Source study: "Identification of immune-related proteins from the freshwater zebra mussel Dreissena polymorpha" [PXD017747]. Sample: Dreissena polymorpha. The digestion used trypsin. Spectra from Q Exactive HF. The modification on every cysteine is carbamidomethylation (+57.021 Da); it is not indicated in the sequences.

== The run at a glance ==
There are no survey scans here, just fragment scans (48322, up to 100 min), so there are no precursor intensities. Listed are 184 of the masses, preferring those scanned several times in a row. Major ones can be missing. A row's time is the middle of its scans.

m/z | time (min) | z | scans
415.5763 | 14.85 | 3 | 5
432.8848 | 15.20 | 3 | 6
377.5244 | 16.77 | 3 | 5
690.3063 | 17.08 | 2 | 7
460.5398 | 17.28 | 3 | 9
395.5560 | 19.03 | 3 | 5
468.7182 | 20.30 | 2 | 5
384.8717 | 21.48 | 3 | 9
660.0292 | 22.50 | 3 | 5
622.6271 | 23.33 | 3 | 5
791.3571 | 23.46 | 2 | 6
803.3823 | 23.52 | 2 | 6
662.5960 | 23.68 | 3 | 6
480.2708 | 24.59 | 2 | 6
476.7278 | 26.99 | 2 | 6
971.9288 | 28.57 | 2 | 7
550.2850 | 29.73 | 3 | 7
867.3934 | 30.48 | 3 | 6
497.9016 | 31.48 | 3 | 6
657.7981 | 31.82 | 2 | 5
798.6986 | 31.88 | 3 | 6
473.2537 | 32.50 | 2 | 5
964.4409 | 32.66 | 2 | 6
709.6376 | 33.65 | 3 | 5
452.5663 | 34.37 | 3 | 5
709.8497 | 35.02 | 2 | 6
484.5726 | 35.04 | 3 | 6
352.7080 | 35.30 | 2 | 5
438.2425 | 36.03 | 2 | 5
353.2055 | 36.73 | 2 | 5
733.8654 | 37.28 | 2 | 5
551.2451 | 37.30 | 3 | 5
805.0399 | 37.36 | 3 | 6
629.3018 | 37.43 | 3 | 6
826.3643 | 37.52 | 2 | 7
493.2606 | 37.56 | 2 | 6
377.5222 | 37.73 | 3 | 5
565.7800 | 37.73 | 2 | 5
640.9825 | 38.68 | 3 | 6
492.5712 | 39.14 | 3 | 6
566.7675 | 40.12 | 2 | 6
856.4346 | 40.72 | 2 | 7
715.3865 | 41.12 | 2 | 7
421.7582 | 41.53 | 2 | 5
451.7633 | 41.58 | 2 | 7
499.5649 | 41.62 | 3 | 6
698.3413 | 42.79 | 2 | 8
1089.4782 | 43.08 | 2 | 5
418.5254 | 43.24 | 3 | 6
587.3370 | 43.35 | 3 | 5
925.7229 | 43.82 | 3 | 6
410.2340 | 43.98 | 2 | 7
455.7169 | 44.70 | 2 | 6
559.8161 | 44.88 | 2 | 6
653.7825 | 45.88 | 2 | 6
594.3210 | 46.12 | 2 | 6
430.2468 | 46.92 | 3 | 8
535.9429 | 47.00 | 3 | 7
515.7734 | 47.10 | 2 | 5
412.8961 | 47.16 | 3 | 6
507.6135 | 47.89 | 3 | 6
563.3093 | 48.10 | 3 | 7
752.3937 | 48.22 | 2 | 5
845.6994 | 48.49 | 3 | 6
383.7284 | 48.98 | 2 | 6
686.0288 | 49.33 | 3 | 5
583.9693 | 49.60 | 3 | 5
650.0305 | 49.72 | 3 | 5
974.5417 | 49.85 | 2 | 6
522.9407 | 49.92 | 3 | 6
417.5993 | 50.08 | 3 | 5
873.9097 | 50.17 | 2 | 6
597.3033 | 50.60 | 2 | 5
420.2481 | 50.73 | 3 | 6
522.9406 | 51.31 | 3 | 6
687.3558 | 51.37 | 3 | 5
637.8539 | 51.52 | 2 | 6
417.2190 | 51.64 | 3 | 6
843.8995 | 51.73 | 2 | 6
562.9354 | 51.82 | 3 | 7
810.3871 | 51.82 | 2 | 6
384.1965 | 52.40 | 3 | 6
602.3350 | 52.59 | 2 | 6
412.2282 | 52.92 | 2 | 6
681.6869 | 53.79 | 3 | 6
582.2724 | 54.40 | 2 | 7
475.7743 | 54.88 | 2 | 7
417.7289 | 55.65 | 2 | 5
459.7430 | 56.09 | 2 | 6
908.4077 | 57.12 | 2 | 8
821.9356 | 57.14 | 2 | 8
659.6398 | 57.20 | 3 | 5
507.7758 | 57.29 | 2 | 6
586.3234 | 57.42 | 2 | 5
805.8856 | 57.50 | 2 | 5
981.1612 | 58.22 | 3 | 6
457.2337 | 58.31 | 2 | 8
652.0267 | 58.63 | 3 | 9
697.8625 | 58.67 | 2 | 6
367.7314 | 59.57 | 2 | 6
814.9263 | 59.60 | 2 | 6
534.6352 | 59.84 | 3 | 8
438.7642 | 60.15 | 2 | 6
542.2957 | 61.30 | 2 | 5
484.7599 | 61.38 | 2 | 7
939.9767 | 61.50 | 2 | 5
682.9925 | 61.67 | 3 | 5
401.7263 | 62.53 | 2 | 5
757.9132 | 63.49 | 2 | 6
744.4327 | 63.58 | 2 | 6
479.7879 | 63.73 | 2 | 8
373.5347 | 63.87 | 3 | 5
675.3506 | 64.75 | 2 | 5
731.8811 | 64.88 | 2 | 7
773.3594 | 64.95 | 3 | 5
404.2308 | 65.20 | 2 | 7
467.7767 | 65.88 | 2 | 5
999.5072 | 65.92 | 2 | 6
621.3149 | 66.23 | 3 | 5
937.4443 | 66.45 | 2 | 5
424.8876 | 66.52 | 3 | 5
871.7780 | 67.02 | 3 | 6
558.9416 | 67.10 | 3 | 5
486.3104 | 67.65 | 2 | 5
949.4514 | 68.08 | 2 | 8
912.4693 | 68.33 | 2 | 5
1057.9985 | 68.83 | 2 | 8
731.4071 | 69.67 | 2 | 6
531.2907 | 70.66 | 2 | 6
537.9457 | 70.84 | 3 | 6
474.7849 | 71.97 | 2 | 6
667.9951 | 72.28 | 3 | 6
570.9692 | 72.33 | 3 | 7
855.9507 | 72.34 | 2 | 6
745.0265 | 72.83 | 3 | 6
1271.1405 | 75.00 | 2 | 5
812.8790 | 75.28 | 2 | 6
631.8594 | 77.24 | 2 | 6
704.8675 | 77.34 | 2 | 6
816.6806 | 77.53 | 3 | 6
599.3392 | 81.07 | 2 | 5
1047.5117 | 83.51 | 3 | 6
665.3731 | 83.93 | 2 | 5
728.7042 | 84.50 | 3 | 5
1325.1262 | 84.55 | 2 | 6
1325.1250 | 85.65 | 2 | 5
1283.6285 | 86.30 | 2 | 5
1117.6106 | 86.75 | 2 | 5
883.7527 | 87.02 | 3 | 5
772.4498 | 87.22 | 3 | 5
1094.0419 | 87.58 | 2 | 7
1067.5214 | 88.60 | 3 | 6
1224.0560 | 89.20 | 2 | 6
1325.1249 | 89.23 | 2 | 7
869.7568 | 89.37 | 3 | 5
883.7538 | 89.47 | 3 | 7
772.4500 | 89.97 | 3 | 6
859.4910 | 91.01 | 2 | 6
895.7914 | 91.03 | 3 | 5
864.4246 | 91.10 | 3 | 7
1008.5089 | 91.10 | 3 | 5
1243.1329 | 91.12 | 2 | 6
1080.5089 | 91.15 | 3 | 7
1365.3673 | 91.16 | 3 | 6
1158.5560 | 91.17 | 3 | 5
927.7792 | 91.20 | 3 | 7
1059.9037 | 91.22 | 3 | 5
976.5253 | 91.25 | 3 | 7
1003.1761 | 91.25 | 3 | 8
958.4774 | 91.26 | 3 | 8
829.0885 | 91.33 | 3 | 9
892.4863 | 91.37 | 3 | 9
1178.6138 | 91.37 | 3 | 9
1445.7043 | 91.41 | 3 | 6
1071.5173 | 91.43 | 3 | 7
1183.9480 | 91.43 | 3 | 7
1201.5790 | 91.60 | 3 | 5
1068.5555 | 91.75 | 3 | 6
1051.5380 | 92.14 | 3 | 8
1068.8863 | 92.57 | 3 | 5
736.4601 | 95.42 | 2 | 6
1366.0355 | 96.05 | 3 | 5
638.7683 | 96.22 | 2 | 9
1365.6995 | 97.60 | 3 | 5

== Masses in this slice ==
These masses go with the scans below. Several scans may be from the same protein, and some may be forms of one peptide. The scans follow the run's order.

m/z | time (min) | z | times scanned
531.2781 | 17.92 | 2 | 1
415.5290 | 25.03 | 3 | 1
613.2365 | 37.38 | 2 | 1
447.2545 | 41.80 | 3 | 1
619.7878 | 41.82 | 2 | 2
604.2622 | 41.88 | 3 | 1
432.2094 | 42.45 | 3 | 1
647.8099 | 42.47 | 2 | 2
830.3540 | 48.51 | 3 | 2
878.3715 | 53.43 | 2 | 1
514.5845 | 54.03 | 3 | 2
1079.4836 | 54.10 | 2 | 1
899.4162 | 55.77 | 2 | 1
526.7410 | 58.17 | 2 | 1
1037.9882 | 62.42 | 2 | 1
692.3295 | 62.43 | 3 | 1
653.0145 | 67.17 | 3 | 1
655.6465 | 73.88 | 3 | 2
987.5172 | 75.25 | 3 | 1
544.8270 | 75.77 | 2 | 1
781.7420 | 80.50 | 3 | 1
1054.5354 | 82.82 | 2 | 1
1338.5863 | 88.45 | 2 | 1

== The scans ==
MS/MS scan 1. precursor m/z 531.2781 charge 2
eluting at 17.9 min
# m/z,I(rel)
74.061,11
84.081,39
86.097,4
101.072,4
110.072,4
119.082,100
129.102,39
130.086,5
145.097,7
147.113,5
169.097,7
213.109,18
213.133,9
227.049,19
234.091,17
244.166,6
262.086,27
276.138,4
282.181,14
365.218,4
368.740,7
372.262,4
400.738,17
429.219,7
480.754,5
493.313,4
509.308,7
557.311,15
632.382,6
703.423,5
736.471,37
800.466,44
Annotated peaks:
| m/z | ion |
|---|---|
| 147.113 | y1+ +K |
| 244.166 | y2+ +P |
| 372.262 | y3+ +K |
| 632.382 | y5+ +LM[Oxidation] |
| 703.423 | y6+ +A |
| 800.466 | y7+ +P |
| 400.738 | y7++ |
| 480.754 | y8++ +C |
| 262.086 | b2+ +TC |
| 129.102 | y1-H2O+ |
| 130.086 | y1-NH3+ |
| 736.471 | y7-CH4SO+ |
| 368.740 | y7-CH4SO++ |
| 74.061 | a1+ |
| 234.091 | a2+ |
| 282.181 | internal-PAL |
| 429.219 | internal-PALM[Oxidation] |
| 557.311 | internal-PALM[Oxidation]K |
| 84.081 | imm K-NH3 |
| 86.097 | imm L/I |
Candidate: TCPALM[Oxidation]KPK
Posterior probability: 99%
Could also be: none
Protein: Sushi, von Willebrand factor type A, EGF and pentraxin domain-containing protein 1 (DPMN_082738, A0A9D3Y9T2)

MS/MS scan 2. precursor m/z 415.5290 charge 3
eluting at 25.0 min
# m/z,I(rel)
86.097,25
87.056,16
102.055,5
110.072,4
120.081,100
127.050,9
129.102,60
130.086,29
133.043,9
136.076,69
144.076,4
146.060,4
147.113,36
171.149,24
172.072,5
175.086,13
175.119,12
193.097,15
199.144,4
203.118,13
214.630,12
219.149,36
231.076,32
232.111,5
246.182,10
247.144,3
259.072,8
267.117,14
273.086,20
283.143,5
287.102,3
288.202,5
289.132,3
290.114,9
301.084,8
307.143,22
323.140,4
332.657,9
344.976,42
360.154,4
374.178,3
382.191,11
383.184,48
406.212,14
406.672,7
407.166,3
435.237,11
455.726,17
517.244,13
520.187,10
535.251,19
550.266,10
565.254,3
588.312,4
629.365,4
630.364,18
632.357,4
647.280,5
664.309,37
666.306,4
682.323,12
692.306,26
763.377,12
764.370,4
Annotated peaks:
| m/z | ion |
|---|---|
| 147.113 | y1+ +K |
| 307.143 | y2+ +C |
| 435.237 | y3+ +K |
| 550.266 | y4+ +D |
| 664.309 | y5+ +N |
| 332.657 | y5++ |
| 763.377 | y6+ +V |
| 382.191 | y6++ |
| 455.726 | y7++ +F |
| 172.072 | b2+ +NG |
| 129.102 | y1-H2O+ |
| 130.086 | y1-NH3+ |
| 289.132 | y2-H2O+ |
| 290.114 | y2-NH3+ |
| 647.280 | y5-NH3+ |
| 87.056 | a1+ |
| 144.076 | a2+ |
| 120.081 | imm F |
| 133.043 | imm C(cam) |
| 136.076 | imm Y |
Candidate: NGYFVNDKCK
Posterior probability: 99%
Could also be: none
Protein: Sushi, von Willebrand factor type A, EGF and pentraxin domain-containing protein 1 (DPMN_082738, A0A9D3Y9T2)

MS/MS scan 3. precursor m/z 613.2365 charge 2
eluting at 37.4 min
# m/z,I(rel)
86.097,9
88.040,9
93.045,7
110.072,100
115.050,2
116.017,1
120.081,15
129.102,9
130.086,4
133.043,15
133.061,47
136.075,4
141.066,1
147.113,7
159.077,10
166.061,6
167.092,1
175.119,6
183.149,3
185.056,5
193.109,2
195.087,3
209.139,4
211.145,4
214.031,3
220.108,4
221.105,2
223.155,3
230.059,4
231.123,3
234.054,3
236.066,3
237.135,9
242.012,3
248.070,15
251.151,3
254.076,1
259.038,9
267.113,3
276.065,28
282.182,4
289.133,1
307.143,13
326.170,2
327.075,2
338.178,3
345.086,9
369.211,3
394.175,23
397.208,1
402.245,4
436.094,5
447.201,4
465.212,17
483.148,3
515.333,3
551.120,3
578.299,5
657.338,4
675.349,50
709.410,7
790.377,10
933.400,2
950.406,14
Annotated peaks:
| m/z | ion |
|---|---|
| 147.113 | y1+ +K |
| 307.143 | y2+ +C |
| 394.175 | y3+ +S |
| 465.212 | y4+ +A |
| 578.299 | y5+ +L |
| 675.349 | y6+ +P |
| 338.178 | y6++ |
| 790.377 | y7+ +D |
| 950.406 | y8+ +C |
| 276.065 | b2+ +DC |
| 436.094 | b3+ +C |
| 551.120 | b4+ +D |
| 129.102 | y1-H2O+ |
| 130.086 | y1-NH3+ |
| 289.133 | y2-H2O+ |
| 447.201 | y4-H2O+ |
| 657.338 | y6-H2O+ |
| 88.040 | a1+ |
| 248.070 | a2+ |
| 282.182 | internal-PLA |
| 326.170 | internal-DPL |
| 369.211 | internal-PLAS |
| 397.208 | internal-DPLA |
| 86.097 | imm L/I |
| 133.043 | imm C(cam) |
Candidate: DCCDPLASCK
Posterior probability: 99%
Could also be: none
Protein: Sushi, von Willebrand factor type A, EGF and pentraxin domain-containing protein 1 (DPMN_082738, A0A9D3Y9T2)

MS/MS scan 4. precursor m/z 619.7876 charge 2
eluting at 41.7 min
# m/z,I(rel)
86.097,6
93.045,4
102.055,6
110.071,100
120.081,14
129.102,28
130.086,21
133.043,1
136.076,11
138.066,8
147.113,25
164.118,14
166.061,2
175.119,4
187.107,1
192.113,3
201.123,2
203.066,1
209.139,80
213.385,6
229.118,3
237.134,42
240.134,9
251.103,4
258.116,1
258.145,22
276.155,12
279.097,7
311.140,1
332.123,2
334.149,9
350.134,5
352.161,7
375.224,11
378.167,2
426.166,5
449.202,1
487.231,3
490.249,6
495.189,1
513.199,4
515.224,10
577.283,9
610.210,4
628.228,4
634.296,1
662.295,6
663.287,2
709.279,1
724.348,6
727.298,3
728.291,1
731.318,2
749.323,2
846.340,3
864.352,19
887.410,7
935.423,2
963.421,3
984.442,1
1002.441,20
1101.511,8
Annotated peaks:
| m/z | ion |
|---|---|
| 147.113 | y1+ +K |
| 276.155 | y2+ +E |
| 375.224 | y3+ +V |
| 490.249 | y4+ +D |
| 577.283 | y5+ +S |
| 724.348 | y6+ +F |
| 887.410 | y7+ +Y |
| 1002.441 | y8+ +D |
| 1101.511 | y9+ +V |
| 237.134 | b2+ +HV |
| 352.161 | b3+ +D |
| 515.224 | b4+ +Y |
| 662.295 | b5+ +F |
| 749.323 | b6+ +S |
| 864.352 | b7+ +D |
| 963.421 | b8+ +V |
| 129.102 | y1-H2O+ |
| 130.086 | y1-NH3+ |
| 258.145 | y2-H2O+ |
| 334.149 | b3-H2O+ |
| 731.318 | b6-H2O+ |
| 846.340 | b7-H2O+ |
| 209.139 | a2+ |
| 487.231 | a4+ |
| 634.296 | a5+ |
| 935.423 | a8+ |
| 201.123 | internal-VE-CO |
| 203.066 | internal-SD |
| 229.118 | internal-VE |
| 251.103 | internal-DY-CO |
| 279.097 | internal-DY |
| 311.140 | internal-YF |
| 332.123 | internal-FSD-H2O |
| 350.134 | internal-FSD |
| 378.167 | internal-VDY |
| 426.166 | internal-DYF |
| 449.202 | internal-FSDV |
| 513.199 | internal-DYFS |
| 102.055 | imm E |
| 110.071 | imm H |
| 120.081 | imm F |
| 136.076 | imm Y |
Candidate: HVDYFSDVEK
Posterior probability: 99%
Could also be: none
Protein: Sushi, von Willebrand factor type A, EGF and pentraxin domain-containing protein 1 (DPMN_082738, A0A9D3Y9T2)

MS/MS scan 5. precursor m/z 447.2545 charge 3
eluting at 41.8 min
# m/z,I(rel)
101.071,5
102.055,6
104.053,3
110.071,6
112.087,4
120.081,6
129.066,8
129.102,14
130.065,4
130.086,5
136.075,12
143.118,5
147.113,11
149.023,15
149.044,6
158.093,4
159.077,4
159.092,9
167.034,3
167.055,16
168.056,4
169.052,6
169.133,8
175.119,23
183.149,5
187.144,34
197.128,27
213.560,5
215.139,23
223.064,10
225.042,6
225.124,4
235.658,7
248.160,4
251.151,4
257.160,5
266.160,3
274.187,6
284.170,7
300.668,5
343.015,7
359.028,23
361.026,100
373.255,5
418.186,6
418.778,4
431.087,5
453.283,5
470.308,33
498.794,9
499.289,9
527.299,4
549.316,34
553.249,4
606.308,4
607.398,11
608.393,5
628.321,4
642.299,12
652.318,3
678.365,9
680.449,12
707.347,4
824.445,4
Annotated peaks:
| m/z | ion |
|---|---|
| 175.119 | y1+ +R |
| 274.187 | y2+ +V |
| 373.255 | y3+ +V |
| 470.308 | y4+ +P |
| 235.658 | y4++ |
| 680.449 | y6+ +PL |
| 418.778 | y7++ +R |
| 498.794 | y8++ +C |
| 549.316 | y9++ +T |
| 158.093 | y1-NH3+ |
| 257.160 | y2-NH3+ |
| 453.283 | y4-NH3+ |
| 225.124 | b2-H2O+ |
| 642.299 | b5-H2O+ |
| 102.055 | a1+ |
| 215.139 | a2+ |
| 418.186 | internal-TCR |
| 112.087 | imm R-NH3 |
Candidate: EITCRPLPVVR
Posterior probability: 99%
Could also be: none
Protein: a variant or close relative of Sushi, von Willebrand factor type A, EGF and pentraxin domain-containing protein 1 (DPMN_082738, A0A9D3Y9T2)

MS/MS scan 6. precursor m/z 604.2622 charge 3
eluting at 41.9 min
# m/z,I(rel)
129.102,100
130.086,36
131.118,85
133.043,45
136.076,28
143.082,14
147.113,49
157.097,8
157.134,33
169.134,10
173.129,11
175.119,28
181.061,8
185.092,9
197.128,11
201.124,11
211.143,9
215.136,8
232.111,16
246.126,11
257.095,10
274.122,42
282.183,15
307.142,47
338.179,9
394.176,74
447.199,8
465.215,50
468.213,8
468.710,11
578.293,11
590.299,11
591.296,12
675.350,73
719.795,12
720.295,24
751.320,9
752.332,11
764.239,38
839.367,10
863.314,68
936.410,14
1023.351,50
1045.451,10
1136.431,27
Compared with scan 3, this peptide measures about 585.31 Da heavier. The peaks in common include that scan's y1+, y2+, y3+, y4+, y5+, y6+ and y6++. Shifted by that mass: scan 3's b4+ to 1136.431 (b9+ here).
Annotated peaks:
| m/z | ion |
|---|---|
| 147.113 | y1+ +K |
| 307.142 | y2+ +C |
| 394.176 | y3+ +S |
| 465.215 | y4+ +A |
| 578.293 | y5+ +L |
| 675.350 | y6+ +P |
| 338.179 | y6++ |
| 719.795 | y12++ |
| 274.122 | b2+ +LC |
| 1136.431 | b9+ |
| 129.102 | y1-H2O+ |
| 130.086 | y1-NH3+ |
| 447.199 | y4-H2O+ |
| 246.126 | a2+ |
| 282.183 | internal-PLA |
| 133.043 | imm C(cam) |
Candidate: LCVGRDCCDPLASCK
Posterior probability: 99%
Could also be: none
Protein: Sushi, von Willebrand factor type A, EGF and pentraxin domain-containing protein 1 (DPMN_082738, A0A9D3Y9T2)

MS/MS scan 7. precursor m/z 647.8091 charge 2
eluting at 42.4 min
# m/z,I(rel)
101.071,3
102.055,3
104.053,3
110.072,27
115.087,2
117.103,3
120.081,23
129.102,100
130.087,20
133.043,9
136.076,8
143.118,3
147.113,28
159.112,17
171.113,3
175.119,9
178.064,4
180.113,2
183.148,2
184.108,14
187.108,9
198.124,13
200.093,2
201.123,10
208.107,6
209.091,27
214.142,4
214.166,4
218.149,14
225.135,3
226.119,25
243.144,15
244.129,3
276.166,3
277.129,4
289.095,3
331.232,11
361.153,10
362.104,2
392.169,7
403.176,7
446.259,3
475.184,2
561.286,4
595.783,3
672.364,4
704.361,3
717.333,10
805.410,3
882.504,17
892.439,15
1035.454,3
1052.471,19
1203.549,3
Annotated peaks:
| m/z | ion |
|---|---|
| 147.113 | y1+ +K |
| 218.149 | y2+ +A |
| 331.232 | y3+ +L |
| 446.259 | y4+ +D |
| 561.286 | y5+ +D |
| 805.410 | y7+ +LM |
| 892.439 | y8+ +S |
| 1052.471 | y9+ +C |
| 243.144 | b2+ +NK |
| 403.176 | b3+ +C |
| 129.102 | y1-H2O+ |
| 130.087 | y1-NH3+ |
| 201.123 | y2-NH3+ |
| 1035.454 | y9-NH3+ |
| 225.135 | b2-H2O+ |
| 226.119 | b2-NH3+ |
| 361.153 | internal-CSL |
| 475.184 | internal-LMDD |
| 104.053 | imm M |
| 133.043 | imm C(cam) |
Candidate: NKCSLMDDLAK
Posterior probability: 99%
Could also be: none
Protein: Sushi, von Willebrand factor type A, EGF and pentraxin domain-containing protein 1 (DPMN_082738, A0A9D3Y9T2)

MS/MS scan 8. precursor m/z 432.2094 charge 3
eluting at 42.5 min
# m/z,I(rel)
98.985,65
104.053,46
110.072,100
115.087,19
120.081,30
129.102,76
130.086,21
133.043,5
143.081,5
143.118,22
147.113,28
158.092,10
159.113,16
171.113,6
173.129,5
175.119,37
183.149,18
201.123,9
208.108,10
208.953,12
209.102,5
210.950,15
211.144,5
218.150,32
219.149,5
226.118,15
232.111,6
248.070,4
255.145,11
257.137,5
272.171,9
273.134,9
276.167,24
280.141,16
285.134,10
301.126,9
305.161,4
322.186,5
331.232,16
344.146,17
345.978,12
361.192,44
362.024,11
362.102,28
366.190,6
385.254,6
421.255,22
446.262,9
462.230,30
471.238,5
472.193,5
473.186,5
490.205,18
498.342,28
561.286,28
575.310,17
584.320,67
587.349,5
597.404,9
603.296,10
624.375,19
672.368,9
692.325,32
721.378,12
The same neutral mass as scan 7, in a different charge state and at about the same time. The peaks in common include that scan's y1+, y2+, y3+, y4+ and y5+.
Annotated peaks:
| m/z | ion |
|---|---|
| 147.113 | y1+ +K |
| 218.150 | y2+ +A |
| 331.232 | y3+ +L |
| 446.262 | y4+ +D |
| 561.286 | y5+ +D |
| 692.325 | y6+ +M |
| 490.205 | b4+ |
| 603.296 | b5+ +L |
| 129.102 | y1-H2O+ |
| 130.086 | y1-NH3+ |
| 201.123 | y2-NH3+ |
| 226.118 | b2-NH3+ |
| 472.193 | b4-H2O+ |
| 473.186 | b4-NH3+ |
| 344.146 | internal-DDL |
| 362.102 | internal-MDD |
| 104.053 | imm M |
| 133.043 | imm C(cam) |
Candidate: NKCSLMDDLAK
Posterior probability: 99%
Could also be: none
Protein: Sushi, von Willebrand factor type A, EGF and pentraxin domain-containing protein 1 (DPMN_082738, A0A9D3Y9T2)

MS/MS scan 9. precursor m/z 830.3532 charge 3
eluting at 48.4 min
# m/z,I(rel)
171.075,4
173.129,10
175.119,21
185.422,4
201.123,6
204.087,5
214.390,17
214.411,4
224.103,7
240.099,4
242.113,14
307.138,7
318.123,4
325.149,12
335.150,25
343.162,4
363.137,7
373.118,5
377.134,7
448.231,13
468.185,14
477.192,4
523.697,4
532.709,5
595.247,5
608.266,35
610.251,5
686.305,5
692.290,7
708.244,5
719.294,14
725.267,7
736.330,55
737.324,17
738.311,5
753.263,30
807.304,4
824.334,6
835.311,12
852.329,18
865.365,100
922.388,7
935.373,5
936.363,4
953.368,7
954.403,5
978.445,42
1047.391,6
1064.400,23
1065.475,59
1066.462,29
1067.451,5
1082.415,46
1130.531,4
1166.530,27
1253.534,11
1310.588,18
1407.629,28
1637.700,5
Annotated peaks:
| m/z | ion |
|---|---|
| 175.119 | y1+ +R |
| 335.150 | y2+ +C |
| 448.231 | y3+ +L |
| 608.266 | y4+ +C |
| 736.330 | y5+ +Q |
| 865.365 | y6+ +E |
| 978.445 | y7+ +I |
| 1065.475 | y8+ +S |
| 1166.530 | y9+ +T |
| 1310.588 | y11+ +GS |
| 1407.629 | y12+ +P |
| 1637.700 | y14+ +TE |
| 373.118 | b3+ +CPD |
| 753.263 | b6+ +ENH |
| 377.134 | b6++ |
| 852.329 | b7+ +V |
| 953.368 | b8+ +T |
| 477.192 | b8++ |
| 1082.415 | b9+ +E |
| 318.123 | y2-NH3+ |
| 719.294 | y5-NH3+ |
| 835.311 | b7-NH3+ |
| 935.373 | b8-H2O+ |
| 936.363 | b8-NH3+ |
| 468.185 | b8-H2O++ |
| 1064.400 | b9-H2O+ |
| 532.709 | b9-H2O++ |
| 725.267 | a6+ |
| 824.334 | a7+ |
| 173.129 | internal-VT-CO |
| 201.123 | internal-VT |
| 224.103 | internal-PGS-H2O |
| 242.113 | internal-PGS |
| 343.162 | internal-PGST |
Candidate: CPDENHVTEPGSTSIEQCLCR
Posterior probability: 99%
Could also be: none
Protein: Sushi, von Willebrand factor type A, EGF and pentraxin domain-containing protein 1 (DPMN_082738, A0A9D3Y9T2)

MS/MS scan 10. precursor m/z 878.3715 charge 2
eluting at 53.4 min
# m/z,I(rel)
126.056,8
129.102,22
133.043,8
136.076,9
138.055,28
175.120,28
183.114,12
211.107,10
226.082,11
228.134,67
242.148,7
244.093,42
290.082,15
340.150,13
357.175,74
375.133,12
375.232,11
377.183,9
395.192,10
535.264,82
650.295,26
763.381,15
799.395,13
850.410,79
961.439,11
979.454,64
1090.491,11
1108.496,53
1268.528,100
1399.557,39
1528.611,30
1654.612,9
Annotated peaks:
| m/z | ion |
|---|---|
| 175.120 | y1+ +R |
| 375.232 | y3+ +SI |
| 535.264 | y4+ +C |
| 650.295 | y5+ +D |
| 763.381 | y6+ +L |
| 850.410 | y7+ +S |
| 979.454 | y8+ +E |
| 1108.496 | y9+ +E |
| 1268.528 | y10+ +C |
| 1399.557 | y11+ +M |
| 1528.611 | y12+ +E |
| 228.134 | b2+ +IN |
| 357.175 | b3+ +E |
| 961.439 | y8-H2O+ |
| 1090.491 | y9-H2O+ |
| 211.107 | b2-NH3+ |
| 340.150 | b3-NH3+ |
| 226.082 | internal-NE-H2O |
| 244.093 | internal-NE |
| 290.082 | internal-CE |
| 375.133 | internal-NEM |
| 133.043 | imm C(cam) |
Candidate: INEMCEESLDCSIR
Posterior probability: 99%
Could also be: none
Protein: a variant or close relative of Sushi, von Willebrand factor type A, EGF and pentraxin domain-containing protein 1 (DPMN_082738, A0A9D3Y9T2)

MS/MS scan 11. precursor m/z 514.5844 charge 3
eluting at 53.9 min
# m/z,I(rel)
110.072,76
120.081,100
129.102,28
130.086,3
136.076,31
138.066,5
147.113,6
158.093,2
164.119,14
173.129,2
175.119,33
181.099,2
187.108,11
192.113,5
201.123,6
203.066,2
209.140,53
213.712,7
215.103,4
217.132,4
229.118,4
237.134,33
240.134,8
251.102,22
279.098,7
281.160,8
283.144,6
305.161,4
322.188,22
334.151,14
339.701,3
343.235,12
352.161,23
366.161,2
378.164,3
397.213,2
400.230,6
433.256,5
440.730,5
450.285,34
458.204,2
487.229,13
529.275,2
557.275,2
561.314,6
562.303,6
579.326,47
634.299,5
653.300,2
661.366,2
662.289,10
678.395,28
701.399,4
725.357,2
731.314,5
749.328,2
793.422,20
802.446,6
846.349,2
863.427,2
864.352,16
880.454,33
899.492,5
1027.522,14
Compared with scan 4, this peptide measures about 303.17 Da heavier. Shared peaks include scan 4's b2+, b3+, b5+, b6+ and b7+. Shifted by that mass: scan 4's y1+ to 450.285 (y3+ here), y2+ to 579.326 (y4+ here), y3+ to 678.395 (y5+ here), y4+ to 793.422 (y6+ here), y5+ to 880.454 (y7+ here).
Annotated peaks:
| m/z | ion |
|---|---|
| 175.119 | y1+ +R |
| 322.188 | y2+ +F |
| 450.285 | y3+ +K |
| 579.326 | y4+ +E |
| 678.395 | y5+ +V |
| 339.701 | y5++ |
| 793.422 | y6+ +D |
| 397.213 | y6++ |
| 880.454 | y7+ +S |
| 440.730 | y7++ |
| 1027.522 | y8+ +F |
| 237.134 | b2+ +HV |
| 352.161 | b3+ +D |
| 662.289 | b5+ +YF |
| 749.328 | b6+ +S |
| 864.352 | b7+ +D |
| 158.093 | y1-NH3+ |
| 305.161 | y2-NH3+ |
| 433.256 | y3-NH3+ |
| 217.132 | y3-NH3++ |
| 561.314 | y4-H2O+ |
| 562.303 | y4-NH3+ |
| 281.160 | y4-H2O++ |
| 661.366 | y5-NH3+ |
| 863.427 | y7-NH3+ |
| 334.151 | b3-H2O+ |
| 731.314 | b6-H2O+ |
| 366.161 | b6-H2O++ |
| 846.349 | b7-H2O+ |
| 209.140 | a2+ |
| 634.299 | a5+ |
| 187.108 | internal-VD-CO |
| 201.123 | internal-VE-CO |
| 203.066 | internal-SD |
| 215.103 | internal-VD |
| 229.118 | internal-VE |
| 251.102 | internal-DY-CO |
| 279.098 | internal-DY |
| 378.164 | internal-VDY |
| 110.072 | imm H |
| 120.081 | imm F |
| 136.076 | imm Y |
Candidate: HVDYFSDVEKFR
Posterior probability: 99%
Could also be: none
Protein: Sushi, von Willebrand factor type A, EGF and pentraxin domain-containing protein 1 (DPMN_082738, A0A9D3Y9T2)

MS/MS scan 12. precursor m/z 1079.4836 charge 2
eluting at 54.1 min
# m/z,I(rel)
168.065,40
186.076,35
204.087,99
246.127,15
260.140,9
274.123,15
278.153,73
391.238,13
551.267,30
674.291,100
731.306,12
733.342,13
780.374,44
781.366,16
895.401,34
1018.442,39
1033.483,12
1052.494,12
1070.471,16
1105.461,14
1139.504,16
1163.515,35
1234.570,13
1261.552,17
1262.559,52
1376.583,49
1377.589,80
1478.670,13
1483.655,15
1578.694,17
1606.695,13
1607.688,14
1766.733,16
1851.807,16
Annotated peaks:
| m/z | ion |
|---|---|
| 278.153 | y2+ +MK |
| 391.238 | y3+ +I |
| 551.267 | y4+ +C |
| 780.374 | y6+ +TQ |
| 895.401 | y7+ +D |
| 274.123 | b2+ +IC |
| 674.291 | b5+ +RED |
| 731.306 | b6+ +G |
| 1018.442 | b8+ +TW |
| 1105.461 | b9+ +S |
| 1261.552 | b11+ +GV |
| 1376.583 | b12+ +D |
| 260.140 | y2-H2O+ |
| 1033.483 | y9-H2O+ |
| 246.127 | a2+ |
| 1262.559 | b11+ isotope |
| 1377.589 | b12+ isotope |
Candidate: ICREDGTWSGVDTQCIMK selected as M+2
Posterior probability: 75%
Could also be: ICREDGTWSGVDTQ[Deamidated]CIMK selected as M+1 (prob. 20%)
The 1 Da shift has two readings: isotope or deamidation.
Protein: Sushi, von Willebrand factor type A, EGF and pentraxin domain-containing protein 1 (DPMN_082738, A0A9D3Y9T2)

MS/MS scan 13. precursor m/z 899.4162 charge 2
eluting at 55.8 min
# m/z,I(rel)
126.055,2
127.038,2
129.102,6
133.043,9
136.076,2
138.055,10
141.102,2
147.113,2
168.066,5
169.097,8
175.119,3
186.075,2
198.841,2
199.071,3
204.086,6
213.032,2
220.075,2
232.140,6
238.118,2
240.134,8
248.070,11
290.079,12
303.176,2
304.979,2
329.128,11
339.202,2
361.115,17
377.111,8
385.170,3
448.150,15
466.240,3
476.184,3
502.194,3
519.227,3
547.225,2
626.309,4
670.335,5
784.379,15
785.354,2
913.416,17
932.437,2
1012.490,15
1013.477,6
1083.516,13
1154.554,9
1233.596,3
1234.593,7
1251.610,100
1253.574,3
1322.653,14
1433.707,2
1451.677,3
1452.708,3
Annotated peaks:
| m/z | ion |
|---|---|
| 175.119 | y1+ +R |
| 232.140 | y2+ +G |
| 303.176 | y3+ +A |
| 466.240 | y4+ +Y |
| 670.335 | y6+ +GF |
| 784.379 | y7+ +N |
| 913.416 | y8+ +E |
| 1012.490 | y9+ +V |
| 1083.516 | y10+ +A |
| 1154.554 | y11+ +A |
| 1251.610 | y12+ +P |
| 626.309 | y12++ |
| 1322.653 | y13+ +A |
| 1451.677 | y14+ +E |
| 476.184 | b4+ |
| 547.225 | b5+ +A |
| 1233.596 | y12-H2O+ |
| 1234.593 | y12-NH3+ |
| 1433.707 | y14-H2O+ |
| 169.097 | b2-H2O+ |
| 329.128 | b3-H2O+ |
| 220.075 | internal-SC-CO |
| 240.134 | internal-APA |
| 248.070 | internal-SC |
| 290.079 | internal-CE |
| 339.202 | internal-PAAV |
| 361.115 | internal-CEA |
| 377.111 | internal-SCE |
| 448.150 | internal-SCEA |
| 133.043 | imm C(cam) |
| 136.076 | imm Y |
Candidate: VSCEAPAAVENGFYAGR
Posterior probability: 99%
Could also be: none
Protein: a variant or close relative of Sushi, von Willebrand factor type A, EGF and pentraxin domain-containing protein 1 (DPMN_082738, A0A9D3Y9T2)

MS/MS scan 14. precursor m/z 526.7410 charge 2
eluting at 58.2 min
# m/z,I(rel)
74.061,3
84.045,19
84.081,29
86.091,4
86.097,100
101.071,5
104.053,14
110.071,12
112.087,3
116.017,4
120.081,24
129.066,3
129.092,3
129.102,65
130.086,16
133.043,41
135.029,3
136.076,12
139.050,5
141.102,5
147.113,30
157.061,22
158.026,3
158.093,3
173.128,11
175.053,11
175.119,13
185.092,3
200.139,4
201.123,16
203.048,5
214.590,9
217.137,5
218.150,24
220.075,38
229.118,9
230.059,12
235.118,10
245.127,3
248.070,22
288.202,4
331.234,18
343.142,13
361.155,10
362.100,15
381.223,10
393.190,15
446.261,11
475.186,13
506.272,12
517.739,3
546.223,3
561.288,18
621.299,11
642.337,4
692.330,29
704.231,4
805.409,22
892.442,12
Against scan 7, the neutral mass is about 242.14 Da lighter. Shared peaks include that scan's y1+, y2+, y3+, y4+, y5+, y7+ and y8+.
Annotated peaks:
| m/z | ion |
|---|---|
| 147.113 | y1+ +K |
| 218.150 | y2+ +A |
| 331.234 | y3+ +L |
| 446.261 | y4+ +D |
| 561.288 | y5+ +D |
| 692.330 | y6+ +M |
| 805.409 | y7+ +L |
| 892.442 | y8+ +S |
| 248.070 | b2+ +CS |
| 361.155 | b3+ +L |
| 129.102 | y1-H2O+ |
| 130.086 | y1-NH3+ |
| 200.139 | y2-H2O+ |
| 201.123 | y2-NH3+ |
| 230.059 | b2-H2O+ |
| 343.142 | b3-H2O+ |
| 704.231 | b6-H2O+ |
| 133.043 | a1+ |
| 220.075 | a2+ |
| 517.739 | precursor-H2O++ |
| 229.118 | internal-DL |
| 362.100 | internal-MDD |
| 475.186 | internal-LMDD |
| 84.081 | imm K-NH3 |
| 86.097 | imm L/I |
| 104.053 | imm M |
Candidate: CSLMDDLAK
Posterior probability: 99%
Could also be: none
Protein: Sushi, von Willebrand factor type A, EGF and pentraxin domain-containing protein 1 (DPMN_082738, A0A9D3Y9T2)

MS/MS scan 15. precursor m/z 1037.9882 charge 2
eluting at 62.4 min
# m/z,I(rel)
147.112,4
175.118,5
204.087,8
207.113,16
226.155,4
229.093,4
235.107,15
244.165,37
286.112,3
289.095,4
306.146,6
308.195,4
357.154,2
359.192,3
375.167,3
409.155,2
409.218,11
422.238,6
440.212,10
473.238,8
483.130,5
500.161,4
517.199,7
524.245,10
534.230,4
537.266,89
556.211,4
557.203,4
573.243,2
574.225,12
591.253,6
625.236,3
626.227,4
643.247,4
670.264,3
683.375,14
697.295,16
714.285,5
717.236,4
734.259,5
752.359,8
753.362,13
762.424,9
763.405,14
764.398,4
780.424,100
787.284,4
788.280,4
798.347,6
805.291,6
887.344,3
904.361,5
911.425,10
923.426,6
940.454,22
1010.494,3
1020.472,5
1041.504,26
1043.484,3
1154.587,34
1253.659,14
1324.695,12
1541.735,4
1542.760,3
Annotated peaks:
| m/z | ion |
|---|---|
| 147.112 | y1+ +K |
| 244.165 | y2+ +P |
| 359.192 | y3+ +D |
| 473.238 | y4+ +N |
| 683.375 | y6+ +PL |
| 780.424 | y7+ +P |
| 940.454 | y8+ +C |
| 1041.504 | y9+ +T |
| 1154.587 | y10+ +L |
| 1253.659 | y11+ +V |
| 1324.695 | y12+ +A |
| 1541.735 | y14+ +GC |
| 235.107 | b2+ +SF |
| 306.146 | b3+ +A |
| 534.230 | b5+ +NN |
| 591.253 | b6+ +G |
| 226.155 | y2-H2O+ |
| 763.405 | y7-NH3+ |
| 923.426 | y8-NH3+ |
| 517.199 | b5-NH3+ |
| 573.243 | b6-H2O+ |
| 574.225 | b6-NH3+ |
| 734.259 | b7-NH3+ |
| 805.291 | b8-NH3+ |
| 904.361 | b9-NH3+ |
| 207.113 | a2+ |
| 229.093 | internal-NN |
| 286.112 | internal-NNG |
| 289.095 | internal-GCA |
| 308.195 | internal-PPL |
| 357.154 | internal-ANNG |
| 375.167 | internal-LTC |
| 422.238 | internal-PPLN |
| 440.212 | internal-PLND |
| 537.266 | internal-PPLND |
Candidate: SFANNGCAVLTCPPLNDPK
Posterior probability: 99%
Could also be: none
Protein: Sushi, von Willebrand factor type A, EGF and pentraxin domain-containing protein 1 (DPMN_082738, A0A9D3Y9T2)

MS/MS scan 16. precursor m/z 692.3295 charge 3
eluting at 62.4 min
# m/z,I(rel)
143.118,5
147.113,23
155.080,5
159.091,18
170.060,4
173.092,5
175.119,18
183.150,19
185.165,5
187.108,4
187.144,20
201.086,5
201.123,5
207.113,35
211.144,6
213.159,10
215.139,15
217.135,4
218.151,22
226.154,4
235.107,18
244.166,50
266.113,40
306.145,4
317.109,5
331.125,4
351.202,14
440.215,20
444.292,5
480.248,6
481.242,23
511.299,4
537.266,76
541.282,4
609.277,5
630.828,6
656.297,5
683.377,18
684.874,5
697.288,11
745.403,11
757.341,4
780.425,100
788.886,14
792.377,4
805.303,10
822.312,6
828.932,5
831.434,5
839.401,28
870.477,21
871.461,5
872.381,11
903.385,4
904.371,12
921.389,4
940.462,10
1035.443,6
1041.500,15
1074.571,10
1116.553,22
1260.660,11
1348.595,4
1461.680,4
Same neutral mass as scan 15, in a different charge state and at about the same time. Recurring here: that scan's b2+, b3+, y1+, y2+, y6+, y7+, y8+ and y9+.
Annotated peaks:
| m/z | ion |
|---|---|
| 147.113 | y1+ +K |
| 244.166 | y2+ +P |
| 683.377 | y6+ |
| 780.425 | y7+ +P |
| 940.462 | y8+ +C |
| 1041.500 | y9+ +T |
| 235.107 | b2+ +SF |
| 306.145 | b3+ +A |
| 822.312 | b8+ |
| 921.389 | b9+ +V |
| 226.154 | y2-H2O+ |
| 805.303 | b8-NH3+ |
| 903.385 | b9-H2O+ |
| 904.371 | b9-NH3+ |
| 207.113 | a2+ |
| 440.215 | internal-PLND |
| 537.266 | internal-PPLND |
Candidate: SFANNGCAVLTCPPLNDPK
Posterior probability: 99%
Could also be: none
Protein: Sushi, von Willebrand factor type A, EGF and pentraxin domain-containing protein 1 (DPMN_082738, A0A9D3Y9T2)

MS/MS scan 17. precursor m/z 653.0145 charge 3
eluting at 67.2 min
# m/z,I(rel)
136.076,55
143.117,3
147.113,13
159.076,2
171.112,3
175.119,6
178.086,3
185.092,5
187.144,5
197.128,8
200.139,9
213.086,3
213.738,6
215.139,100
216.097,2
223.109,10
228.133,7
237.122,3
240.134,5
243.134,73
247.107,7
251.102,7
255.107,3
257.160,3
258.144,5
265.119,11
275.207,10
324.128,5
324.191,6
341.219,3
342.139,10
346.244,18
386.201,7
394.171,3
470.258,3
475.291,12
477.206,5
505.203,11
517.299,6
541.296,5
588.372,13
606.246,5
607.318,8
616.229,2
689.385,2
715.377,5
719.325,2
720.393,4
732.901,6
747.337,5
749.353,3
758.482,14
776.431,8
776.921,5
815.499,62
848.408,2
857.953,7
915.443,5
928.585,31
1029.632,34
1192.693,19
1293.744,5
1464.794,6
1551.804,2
Annotated peaks:
| m/z | ion |
|---|---|
| 147.113 | y1+ +K |
| 275.207 | y2+ +K |
| 346.244 | y3+ +A |
| 475.291 | y4+ +E |
| 588.372 | y5+ +L |
| 758.482 | y7+ +GL |
| 815.499 | y8+ +G |
| 928.585 | y9+ +L |
| 1029.632 | y10+ +T |
| 1192.693 | y11+ +Y |
| 1293.744 | y12+ +T |
| 1464.794 | y15+ +GGG |
| 732.901 | y15++ |
| 776.431 | y16++ +S |
| 857.953 | y17++ +Y |
| 243.134 | b2+ +IE |
| 747.337 | b8-H2O+ |
| 215.139 | a2+ |
| 143.117 | internal-LG-CO |
| 159.076 | internal-GT |
| 171.112 | internal-LG |
| 200.139 | internal-AK |
| 216.097 | internal-GGT |
| 223.109 | internal-YS-CO |
| 228.133 | internal-LGG |
| 237.122 | internal-TY-CO |
| 247.107 | internal-TY-H2O |
| 251.102 | internal-YS |
| 265.119 | internal-TY |
| 341.219 | internal-LGGL |
| 136.076 | imm Y |
Candidate: IEYSGGGTYTLGGLLEAKK
Posterior probability: 99%
Could also be: none
Protein: Sushi, von Willebrand factor type A, EGF and pentraxin domain-containing protein 1 (DPMN_082738, A0A9D3Y9T2)

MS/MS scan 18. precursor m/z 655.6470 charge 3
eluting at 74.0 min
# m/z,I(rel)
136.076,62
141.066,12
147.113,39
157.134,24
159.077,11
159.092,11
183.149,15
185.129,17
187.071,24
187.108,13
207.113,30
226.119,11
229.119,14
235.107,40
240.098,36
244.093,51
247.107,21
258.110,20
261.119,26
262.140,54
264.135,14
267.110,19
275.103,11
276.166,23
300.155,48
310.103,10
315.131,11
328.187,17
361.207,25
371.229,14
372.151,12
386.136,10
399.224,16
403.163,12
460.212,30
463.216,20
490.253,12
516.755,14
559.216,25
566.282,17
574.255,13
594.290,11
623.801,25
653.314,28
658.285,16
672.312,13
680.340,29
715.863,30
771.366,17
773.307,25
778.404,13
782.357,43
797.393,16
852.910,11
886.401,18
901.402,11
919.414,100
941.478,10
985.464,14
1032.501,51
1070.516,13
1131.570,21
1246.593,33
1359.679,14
Annotated peaks:
| m/z | ion |
|---|---|
| 147.113 | y1+ +K |
| 262.140 | y2+ +D |
| 361.207 | y3+ +V |
| 490.253 | y4+ +E |
| 653.314 | y5+ +Y |
| 782.357 | y6+ +E |
| 919.414 | y7+ +H |
| 460.212 | y7++ |
| 1032.501 | y8+ +I |
| 516.755 | y8++ |
| 1131.570 | y9+ +V |
| 566.282 | y9++ |
| 1246.593 | y10+ +D |
| 623.801 | y10++ |
| 1359.679 | y11+ +L |
| 680.340 | y11++ |
| 715.863 | y12++ +A |
| 797.393 | y13++ +Y |
| 244.093 | b3+ +GGE |
| 372.151 | b4+ +Q |
| 901.402 | y7-H2O+ |
| 852.910 | y14-NH3++ |
| 157.134 | internal-AL-CO |
| 159.077 | internal-GE-CO |
| 185.129 | internal-AL |
| 187.071 | internal-GE |
| 207.113 | internal-YA-CO |
| 229.119 | internal-LD |
| 235.107 | internal-YA |
| 240.098 | internal-EQ-H2O |
| 258.110 | internal-EQ |
| 267.110 | internal-HE |
| 300.155 | internal-ALD |
| 315.131 | internal-GEQ |
| 328.187 | internal-LDV |
| 399.224 | internal-ALDV |
| 463.216 | internal-YALD |
| 559.216 | internal-HEYE |
| 136.076 | imm Y |
Candidate: GGEQYALDVIHEYEVDK
Posterior probability: 75%
Could also be: none of these (prob. 25%)

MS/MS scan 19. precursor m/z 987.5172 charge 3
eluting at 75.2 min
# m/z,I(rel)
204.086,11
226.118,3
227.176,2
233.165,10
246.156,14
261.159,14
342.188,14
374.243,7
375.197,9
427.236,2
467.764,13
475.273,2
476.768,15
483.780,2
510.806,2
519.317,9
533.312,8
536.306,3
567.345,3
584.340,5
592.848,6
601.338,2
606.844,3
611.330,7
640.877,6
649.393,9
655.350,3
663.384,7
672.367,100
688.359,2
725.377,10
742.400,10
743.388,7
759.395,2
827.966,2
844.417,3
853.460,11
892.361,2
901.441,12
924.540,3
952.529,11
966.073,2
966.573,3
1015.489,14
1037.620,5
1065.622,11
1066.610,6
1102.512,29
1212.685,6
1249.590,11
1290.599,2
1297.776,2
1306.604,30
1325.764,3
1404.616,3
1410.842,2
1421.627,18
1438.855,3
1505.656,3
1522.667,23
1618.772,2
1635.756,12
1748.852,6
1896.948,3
Annotated peaks:
| m/z | ion |
|---|---|
| 246.156 | y2+ +AR |
| 375.197 | y3+ +E |
| 672.367 | y6+ +PTV |
| 844.417 | y8+ +GD |
| 901.441 | y9+ +G |
| 1015.489 | y10+ +N |
| 1102.512 | y11+ +S |
| 1249.590 | y12+ +F |
| 1306.604 | y13+ +G |
| 1421.627 | y14+ +D |
| 1522.667 | y15+ +T |
| 1635.756 | y16+ +L |
| 1748.852 | y17+ +L |
| 342.188 | b3+ +NAR |
| 611.330 | b6+ +PTA |
| 725.377 | b7+ +N |
| 853.460 | b8+ +K |
| 427.236 | b8++ |
| 952.529 | b9+ +V |
| 476.768 | b9++ |
| 1065.622 | b10+ +I |
| 533.312 | b10++ |
| 1212.685 | b11+ +F |
| 606.844 | b11++ |
| 1325.764 | b12+ +L |
| 663.384 | b12++ |
| 1438.855 | b13+ +L |
| 827.966 | b15++ +TD |
| 655.350 | y6-NH3+ |
| 1404.616 | y14-NH3+ |
| 1505.656 | y15-NH3+ |
| 467.764 | b9-H2O++ |
| 924.540 | a9+ |
| 1037.620 | a10+ |
| 1297.776 | a12+ |
| 227.176 | internal-LL |
| 233.165 | internal-IF-CO |
| 261.159 | internal-IF |
| 374.243 | internal-IFL |
Candidate: NARPTANKVIFLLTDGFSNGGDPTVEAR
Posterior probability: 99%
Could also be: none
Protein: Sushi, von Willebrand factor type A, EGF and pentraxin domain-containing protein 1 (DPMN_082738, A0A9D3Y9T2)

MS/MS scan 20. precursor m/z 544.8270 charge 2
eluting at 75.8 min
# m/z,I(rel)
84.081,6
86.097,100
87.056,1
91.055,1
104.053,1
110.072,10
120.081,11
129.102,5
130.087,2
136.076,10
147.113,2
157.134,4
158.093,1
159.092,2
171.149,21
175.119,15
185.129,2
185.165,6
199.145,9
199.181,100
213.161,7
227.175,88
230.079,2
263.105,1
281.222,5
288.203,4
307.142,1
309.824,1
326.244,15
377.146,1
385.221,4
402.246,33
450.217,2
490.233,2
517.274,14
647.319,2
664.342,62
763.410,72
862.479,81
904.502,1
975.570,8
Annotated peaks:
| m/z | ion |
|---|---|
| 175.119 | y1+ +R |
| 288.203 | y2+ +I |
| 402.246 | y3+ +N |
| 517.274 | y4+ +D |
| 664.342 | y5+ +F |
| 763.410 | y6+ +V |
| 862.479 | y7+ +V |
| 975.570 | y8+ +L |
| 227.175 | b2+ +LL |
| 326.244 | b3+ +V |
| 158.093 | y1-NH3+ |
| 385.221 | y3-NH3+ |
| 647.319 | y5-NH3+ |
| 199.181 | a2+ |
| 171.149 | internal-VV-CO |
| 185.165 | internal-LV-CO |
| 199.145 | internal-VV |
| 213.161 | internal-LV |
| 230.079 | internal-DN |
| 377.146 | internal-FDN |
| 490.233 | internal-FDNI |
| 86.097 | imm L/I |
| 87.056 | imm N |
| 120.081 | imm F |
Candidate: LLVVFDNIR
Posterior probability: 99%
Could also be: none
Protein: a variant or close relative of Sushi, von Willebrand factor type A, EGF and pentraxin domain-containing protein 1 (DPMN_082738, A0A9D3Y9T2)

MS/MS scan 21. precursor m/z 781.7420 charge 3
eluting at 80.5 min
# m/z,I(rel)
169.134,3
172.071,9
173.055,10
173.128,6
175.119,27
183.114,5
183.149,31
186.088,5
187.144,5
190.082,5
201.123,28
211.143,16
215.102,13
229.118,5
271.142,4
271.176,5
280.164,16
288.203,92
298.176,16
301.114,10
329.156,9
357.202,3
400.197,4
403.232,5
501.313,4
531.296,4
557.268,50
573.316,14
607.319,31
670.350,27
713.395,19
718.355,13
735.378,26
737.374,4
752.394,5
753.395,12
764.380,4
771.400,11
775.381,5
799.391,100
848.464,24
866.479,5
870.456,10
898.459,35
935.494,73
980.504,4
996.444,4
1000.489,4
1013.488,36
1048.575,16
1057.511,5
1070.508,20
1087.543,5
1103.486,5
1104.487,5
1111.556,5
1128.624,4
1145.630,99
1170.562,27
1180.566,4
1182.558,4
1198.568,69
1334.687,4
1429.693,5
Annotated peaks:
| m/z | ion |
|---|---|
| 175.119 | y1+ +R |
| 288.203 | y2+ +L |
| 403.232 | y3+ +D |
| 607.319 | y5+ +GF |
| 735.378 | y6+ +Q |
| 848.464 | y7+ +L |
| 935.494 | y8+ +S |
| 1048.575 | y9+ +L |
| 1145.630 | y10+ +P |
| 573.316 | y10++ |
| 329.156 | b3+ +RGD |
| 557.268 | b5+ +LD |
| 670.350 | b6+ +L |
| 799.391 | b7+ +E |
| 400.197 | b7++ |
| 898.459 | b8+ +V |
| 1013.488 | b9+ +D |
| 1070.508 | b10+ +G |
| 1198.568 | b11+ +Q |
| 271.176 | y2-NH3+ |
| 718.355 | y6-NH3+ |
| 1180.566 | b11-H2O+ |
| 771.400 | a7+ |
| 173.055 | internal-GD |
| 173.128 | internal-LS-CO |
| 183.114 | internal-LS-H2O |
| 183.149 | internal-PL-CO |
| 186.088 | internal-GQ |
| 201.123 | internal-LS |
| 211.143 | internal-PL |
| 215.102 | internal-VD |
| 229.118 | internal-DL |
| 280.164 | internal-PLS-H2O |
| 298.176 | internal-PLS |
| 301.114 | internal-DGQ |
Candidate: RGDLDLEVDGQPLSLQGFDLR
Posterior probability: 90%
Could also be: none
Protein: a variant or close relative of Sushi, von Willebrand factor type A, EGF and pentraxin domain-containing protein 1 (DPMN_082738, A0A9D3Y9T2)

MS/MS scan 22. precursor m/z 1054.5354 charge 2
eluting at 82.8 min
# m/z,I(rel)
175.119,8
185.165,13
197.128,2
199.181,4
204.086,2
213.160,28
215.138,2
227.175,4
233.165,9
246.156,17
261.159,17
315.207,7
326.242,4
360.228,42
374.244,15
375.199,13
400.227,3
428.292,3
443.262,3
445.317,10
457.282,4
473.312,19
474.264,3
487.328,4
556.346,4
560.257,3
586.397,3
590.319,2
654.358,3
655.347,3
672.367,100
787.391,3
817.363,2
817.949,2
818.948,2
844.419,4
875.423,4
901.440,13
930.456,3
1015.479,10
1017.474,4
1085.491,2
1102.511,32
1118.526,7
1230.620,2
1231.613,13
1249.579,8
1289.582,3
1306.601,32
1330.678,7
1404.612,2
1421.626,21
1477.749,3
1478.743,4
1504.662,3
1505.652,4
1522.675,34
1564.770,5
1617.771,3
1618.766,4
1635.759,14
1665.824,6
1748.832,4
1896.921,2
Relative to scan 19, this peptide measures about 852.47 Da lighter. The peaks in common include that scan's y10+, y11+, y12+, y13+, y14+, y15+, y16+ and y17+.
Annotated peaks:
| m/z | ion |
|---|---|
| 175.119 | y1+ +R |
| 246.156 | y2+ +A |
| 375.199 | y3+ +E |
| 474.264 | y4+ +V |
| 672.367 | y6+ +PT |
| 787.391 | y7+ +D |
| 844.419 | y8+ +G |
| 901.440 | y9+ +G |
| 1015.479 | y10+ +N |
| 1102.511 | y11+ +S |
| 1249.579 | y12+ +F |
| 1306.601 | y13+ +G |
| 1421.626 | y14+ +D |
| 1522.675 | y15+ +T |
| 1635.759 | y16+ +L |
| 1748.832 | y17+ +L |
| 213.160 | b2+ +VI |
| 360.228 | b3+ +F |
| 473.312 | b4+ +L |
| 586.397 | b5+ +L |
| 654.358 | y6-H2O+ |
| 1085.491 | y11-NH3+ |
| 1289.582 | y13-NH3+ |
| 1404.612 | y14-NH3+ |
| 1504.662 | y15-H2O+ |
| 1505.652 | y15-NH3+ |
| 1617.771 | b16-NH3+ |
| 185.165 | a2+ |
| 445.317 | a4+ |
| 197.128 | internal-LT-H2O |
| 199.181 | internal-LL-CO |
| 215.138 | internal-LT |
| 227.175 | internal-LL |
| 233.165 | internal-IF-CO |
| 261.159 | internal-IF |
| 374.244 | internal-IFL |
| 487.328 | internal-IFLL |
| 1618.766 | b16-NH3+ isotope |
Candidate: VIFLLTDGFSNGGDPTVEAR
Posterior probability: 99%
Could also be: none
Protein: Sushi, von Willebrand factor type A, EGF and pentraxin domain-containing protein 1 (DPMN_082738, A0A9D3Y9T2)

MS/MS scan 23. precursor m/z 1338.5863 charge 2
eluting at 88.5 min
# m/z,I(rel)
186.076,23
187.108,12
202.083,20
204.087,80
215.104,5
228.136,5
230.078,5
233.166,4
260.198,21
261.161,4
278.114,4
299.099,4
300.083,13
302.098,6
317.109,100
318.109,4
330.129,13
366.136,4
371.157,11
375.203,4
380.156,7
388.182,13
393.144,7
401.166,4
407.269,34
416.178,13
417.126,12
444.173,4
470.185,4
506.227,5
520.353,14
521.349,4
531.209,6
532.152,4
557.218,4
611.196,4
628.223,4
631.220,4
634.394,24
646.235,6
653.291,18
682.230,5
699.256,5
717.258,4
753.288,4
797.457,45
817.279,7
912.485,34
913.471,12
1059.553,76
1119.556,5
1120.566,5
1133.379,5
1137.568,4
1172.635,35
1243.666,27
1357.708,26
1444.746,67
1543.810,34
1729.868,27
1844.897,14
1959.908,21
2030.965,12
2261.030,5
Annotated peaks:
| m/z | ion |
|---|---|
| 260.198 | y2+ +LK |
| 407.269 | y3+ +F |
| 520.353 | y4+ +L |
| 634.394 | y5+ +N |
| 797.457 | y6+ +Y |
| 912.485 | y7+ +D |
| 1059.553 | y8+ +F |
| 1172.635 | y9+ +I |
| 1243.666 | y10+ +A |
| 1357.708 | y11+ +N |
| 1444.746 | y12+ +S |
| 1543.810 | y13+ +V |
| 1729.868 | y15+ +GE |
| 1844.897 | y16+ +D |
| 1959.908 | y17+ +D |
| 2030.965 | y18+ +A |
| 2261.030 | y20+ +DD |
| 202.083 | b2+ +SN |
| 317.109 | b3+ +D |
| 416.178 | b4+ +V |
| 531.209 | b5+ +D |
| 646.235 | b6+ +D |
| 717.258 | b7+ +A |
| 1133.379 | b11+ |
| 299.099 | b3-H2O+ |
| 300.083 | b3-NH3+ |
| 628.223 | b6-H2O+ |
| 699.256 | b7-H2O+ |
| 388.182 | a4+ |
| 187.108 | internal-VS |
| 215.104 | internal-DV |
| 228.136 | internal-NL |
| 230.078 | internal-ND |
| 233.166 | internal-IF-CO |
| 261.161 | internal-IF |
| 278.114 | internal-YN |
| 302.098 | internal-DDA |
| 330.129 | internal-DVD |
| 375.203 | internal-NLF |
| 393.144 | internal-DYN |
| 401.166 | internal-VDDA |
| 417.126 | internal-DDAD |
| 444.173 | internal-NDVD |
| 506.227 | internal-DYNL |
Candidate: SNDVDDADDGEVSNAIFDYNLFLK
Posterior probability: 90%
Could also be: none
Protein: Sushi, von Willebrand factor type A, EGF and pentraxin domain-containing protein 1 (DPMN_082738, A0A9D3Y9T2)

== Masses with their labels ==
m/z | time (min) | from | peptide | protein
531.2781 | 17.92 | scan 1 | TCPALM[Oxidation]KPK | Sushi, von Willebrand factor type A, EGF and pentraxin domain-containing protein 1 (A0A9D3Y9T2)
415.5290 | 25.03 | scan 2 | NGYFVNDKCK | Sushi, von Willebrand factor type A, EGF and pentraxin domain-containing protein 1 (A0A9D3Y9T2)
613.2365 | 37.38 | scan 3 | DCCDPLASCK | Sushi, von Willebrand factor type A, EGF and pentraxin domain-containing protein 1 (A0A9D3Y9T2)
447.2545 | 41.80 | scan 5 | EITCRPLPVVR | a variant or close relative of Sushi, von Willebrand factor type A, EGF and pentraxin domain-containing protein 1 (A0A9D3Y9T2)
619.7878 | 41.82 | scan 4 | HVDYFSDVEK | Sushi, von Willebrand factor type A, EGF and pentraxin domain-containing protein 1 (A0A9D3Y9T2)
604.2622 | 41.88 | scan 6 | LCVGRDCCDPLASCK | Sushi, von Willebrand factor type A, EGF and pentraxin domain-containing protein 1 (A0A9D3Y9T2)
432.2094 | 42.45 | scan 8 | NKCSLMDDLAK | Sushi, von Willebrand factor type A, EGF and pentraxin domain-containing protein 1 (A0A9D3Y9T2)
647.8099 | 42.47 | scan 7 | NKCSLMDDLAK | Sushi, von Willebrand factor type A, EGF and pentraxin domain-containing protein 1 (A0A9D3Y9T2)
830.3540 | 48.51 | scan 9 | CPDENHVTEPGSTSIEQCLCR | Sushi, von Willebrand factor type A, EGF and pentraxin domain-containing protein 1 (A0A9D3Y9T2)
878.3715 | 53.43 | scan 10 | INEMCEESLDCSIR | a variant or close relative of Sushi, von Willebrand factor type A, EGF and pentraxin domain-containing protein 1 (A0A9D3Y9T2)
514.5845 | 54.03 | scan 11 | HVDYFSDVEKFR | Sushi, von Willebrand factor type A, EGF and pentraxin domain-containing protein 1 (A0A9D3Y9T2)
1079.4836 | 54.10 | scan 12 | ICREDGTWSGVDTQCIMK selected as M+2 (uncertain) | Sushi, von Willebrand factor type A, EGF and pentraxin domain-containing protein 1 (A0A9D3Y9T2)
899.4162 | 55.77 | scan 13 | VSCEAPAAVENGFYAGR | a variant or close relative of Sushi, von Willebrand factor type A, EGF and pentraxin domain-containing protein 1 (A0A9D3Y9T2)
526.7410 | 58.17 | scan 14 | CSLMDDLAK | Sushi, von Willebrand factor type A, EGF and pentraxin domain-containing protein 1 (A0A9D3Y9T2)
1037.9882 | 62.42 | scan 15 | SFANNGCAVLTCPPLNDPK | Sushi, von Willebrand factor type A, EGF and pentraxin domain-containing protein 1 (A0A9D3Y9T2)
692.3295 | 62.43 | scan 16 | SFANNGCAVLTCPPLNDPK | Sushi, von Willebrand factor type A, EGF and pentraxin domain-containing protein 1 (A0A9D3Y9T2)
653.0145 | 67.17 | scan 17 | IEYSGGGTYTLGGLLEAKK | Sushi, von Willebrand factor type A, EGF and pentraxin domain-containing protein 1 (A0A9D3Y9T2)
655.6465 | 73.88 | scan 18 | GGEQYALDVIHEYEVDK (uncertain) | -
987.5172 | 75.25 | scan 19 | NARPTANKVIFLLTDGFSNGGDPTVEAR | Sushi, von Willebrand factor type A, EGF and pentraxin domain-containing protein 1 (A0A9D3Y9T2)
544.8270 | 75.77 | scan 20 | LLVVFDNIR | a variant or close relative of Sushi, von Willebrand factor type A, EGF and pentraxin domain-containing protein 1 (A0A9D3Y9T2)
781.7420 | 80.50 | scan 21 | RGDLDLEVDGQPLSLQGFDLR | a variant or close relative of Sushi, von Willebrand factor type A, EGF and pentraxin domain-containing protein 1 (A0A9D3Y9T2)
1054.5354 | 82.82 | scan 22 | VIFLLTDGFSNGGDPTVEAR | Sushi, von Willebrand factor type A, EGF and pentraxin domain-containing protein 1 (A0A9D3Y9T2)
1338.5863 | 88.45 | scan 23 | SNDVDDADDGEVSNAIFDYNLFLK | Sushi, von Willebrand factor type A, EGF and pentraxin domain-containing protein 1 (A0A9D3Y9T2)

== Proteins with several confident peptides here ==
- Scans 1, 2, 3, 4, 5, 6, 7, 8, 9, 10, 11, 12, 13, 14, 15, 16, 17, 19, 20, 21, 22 and 23: 20 peptides of Sushi, von Willebrand factor type A, EGF and pentraxin domain-containing protein 1 (DPMN_082738, A0A9D3Y9T2) or of its close relatives.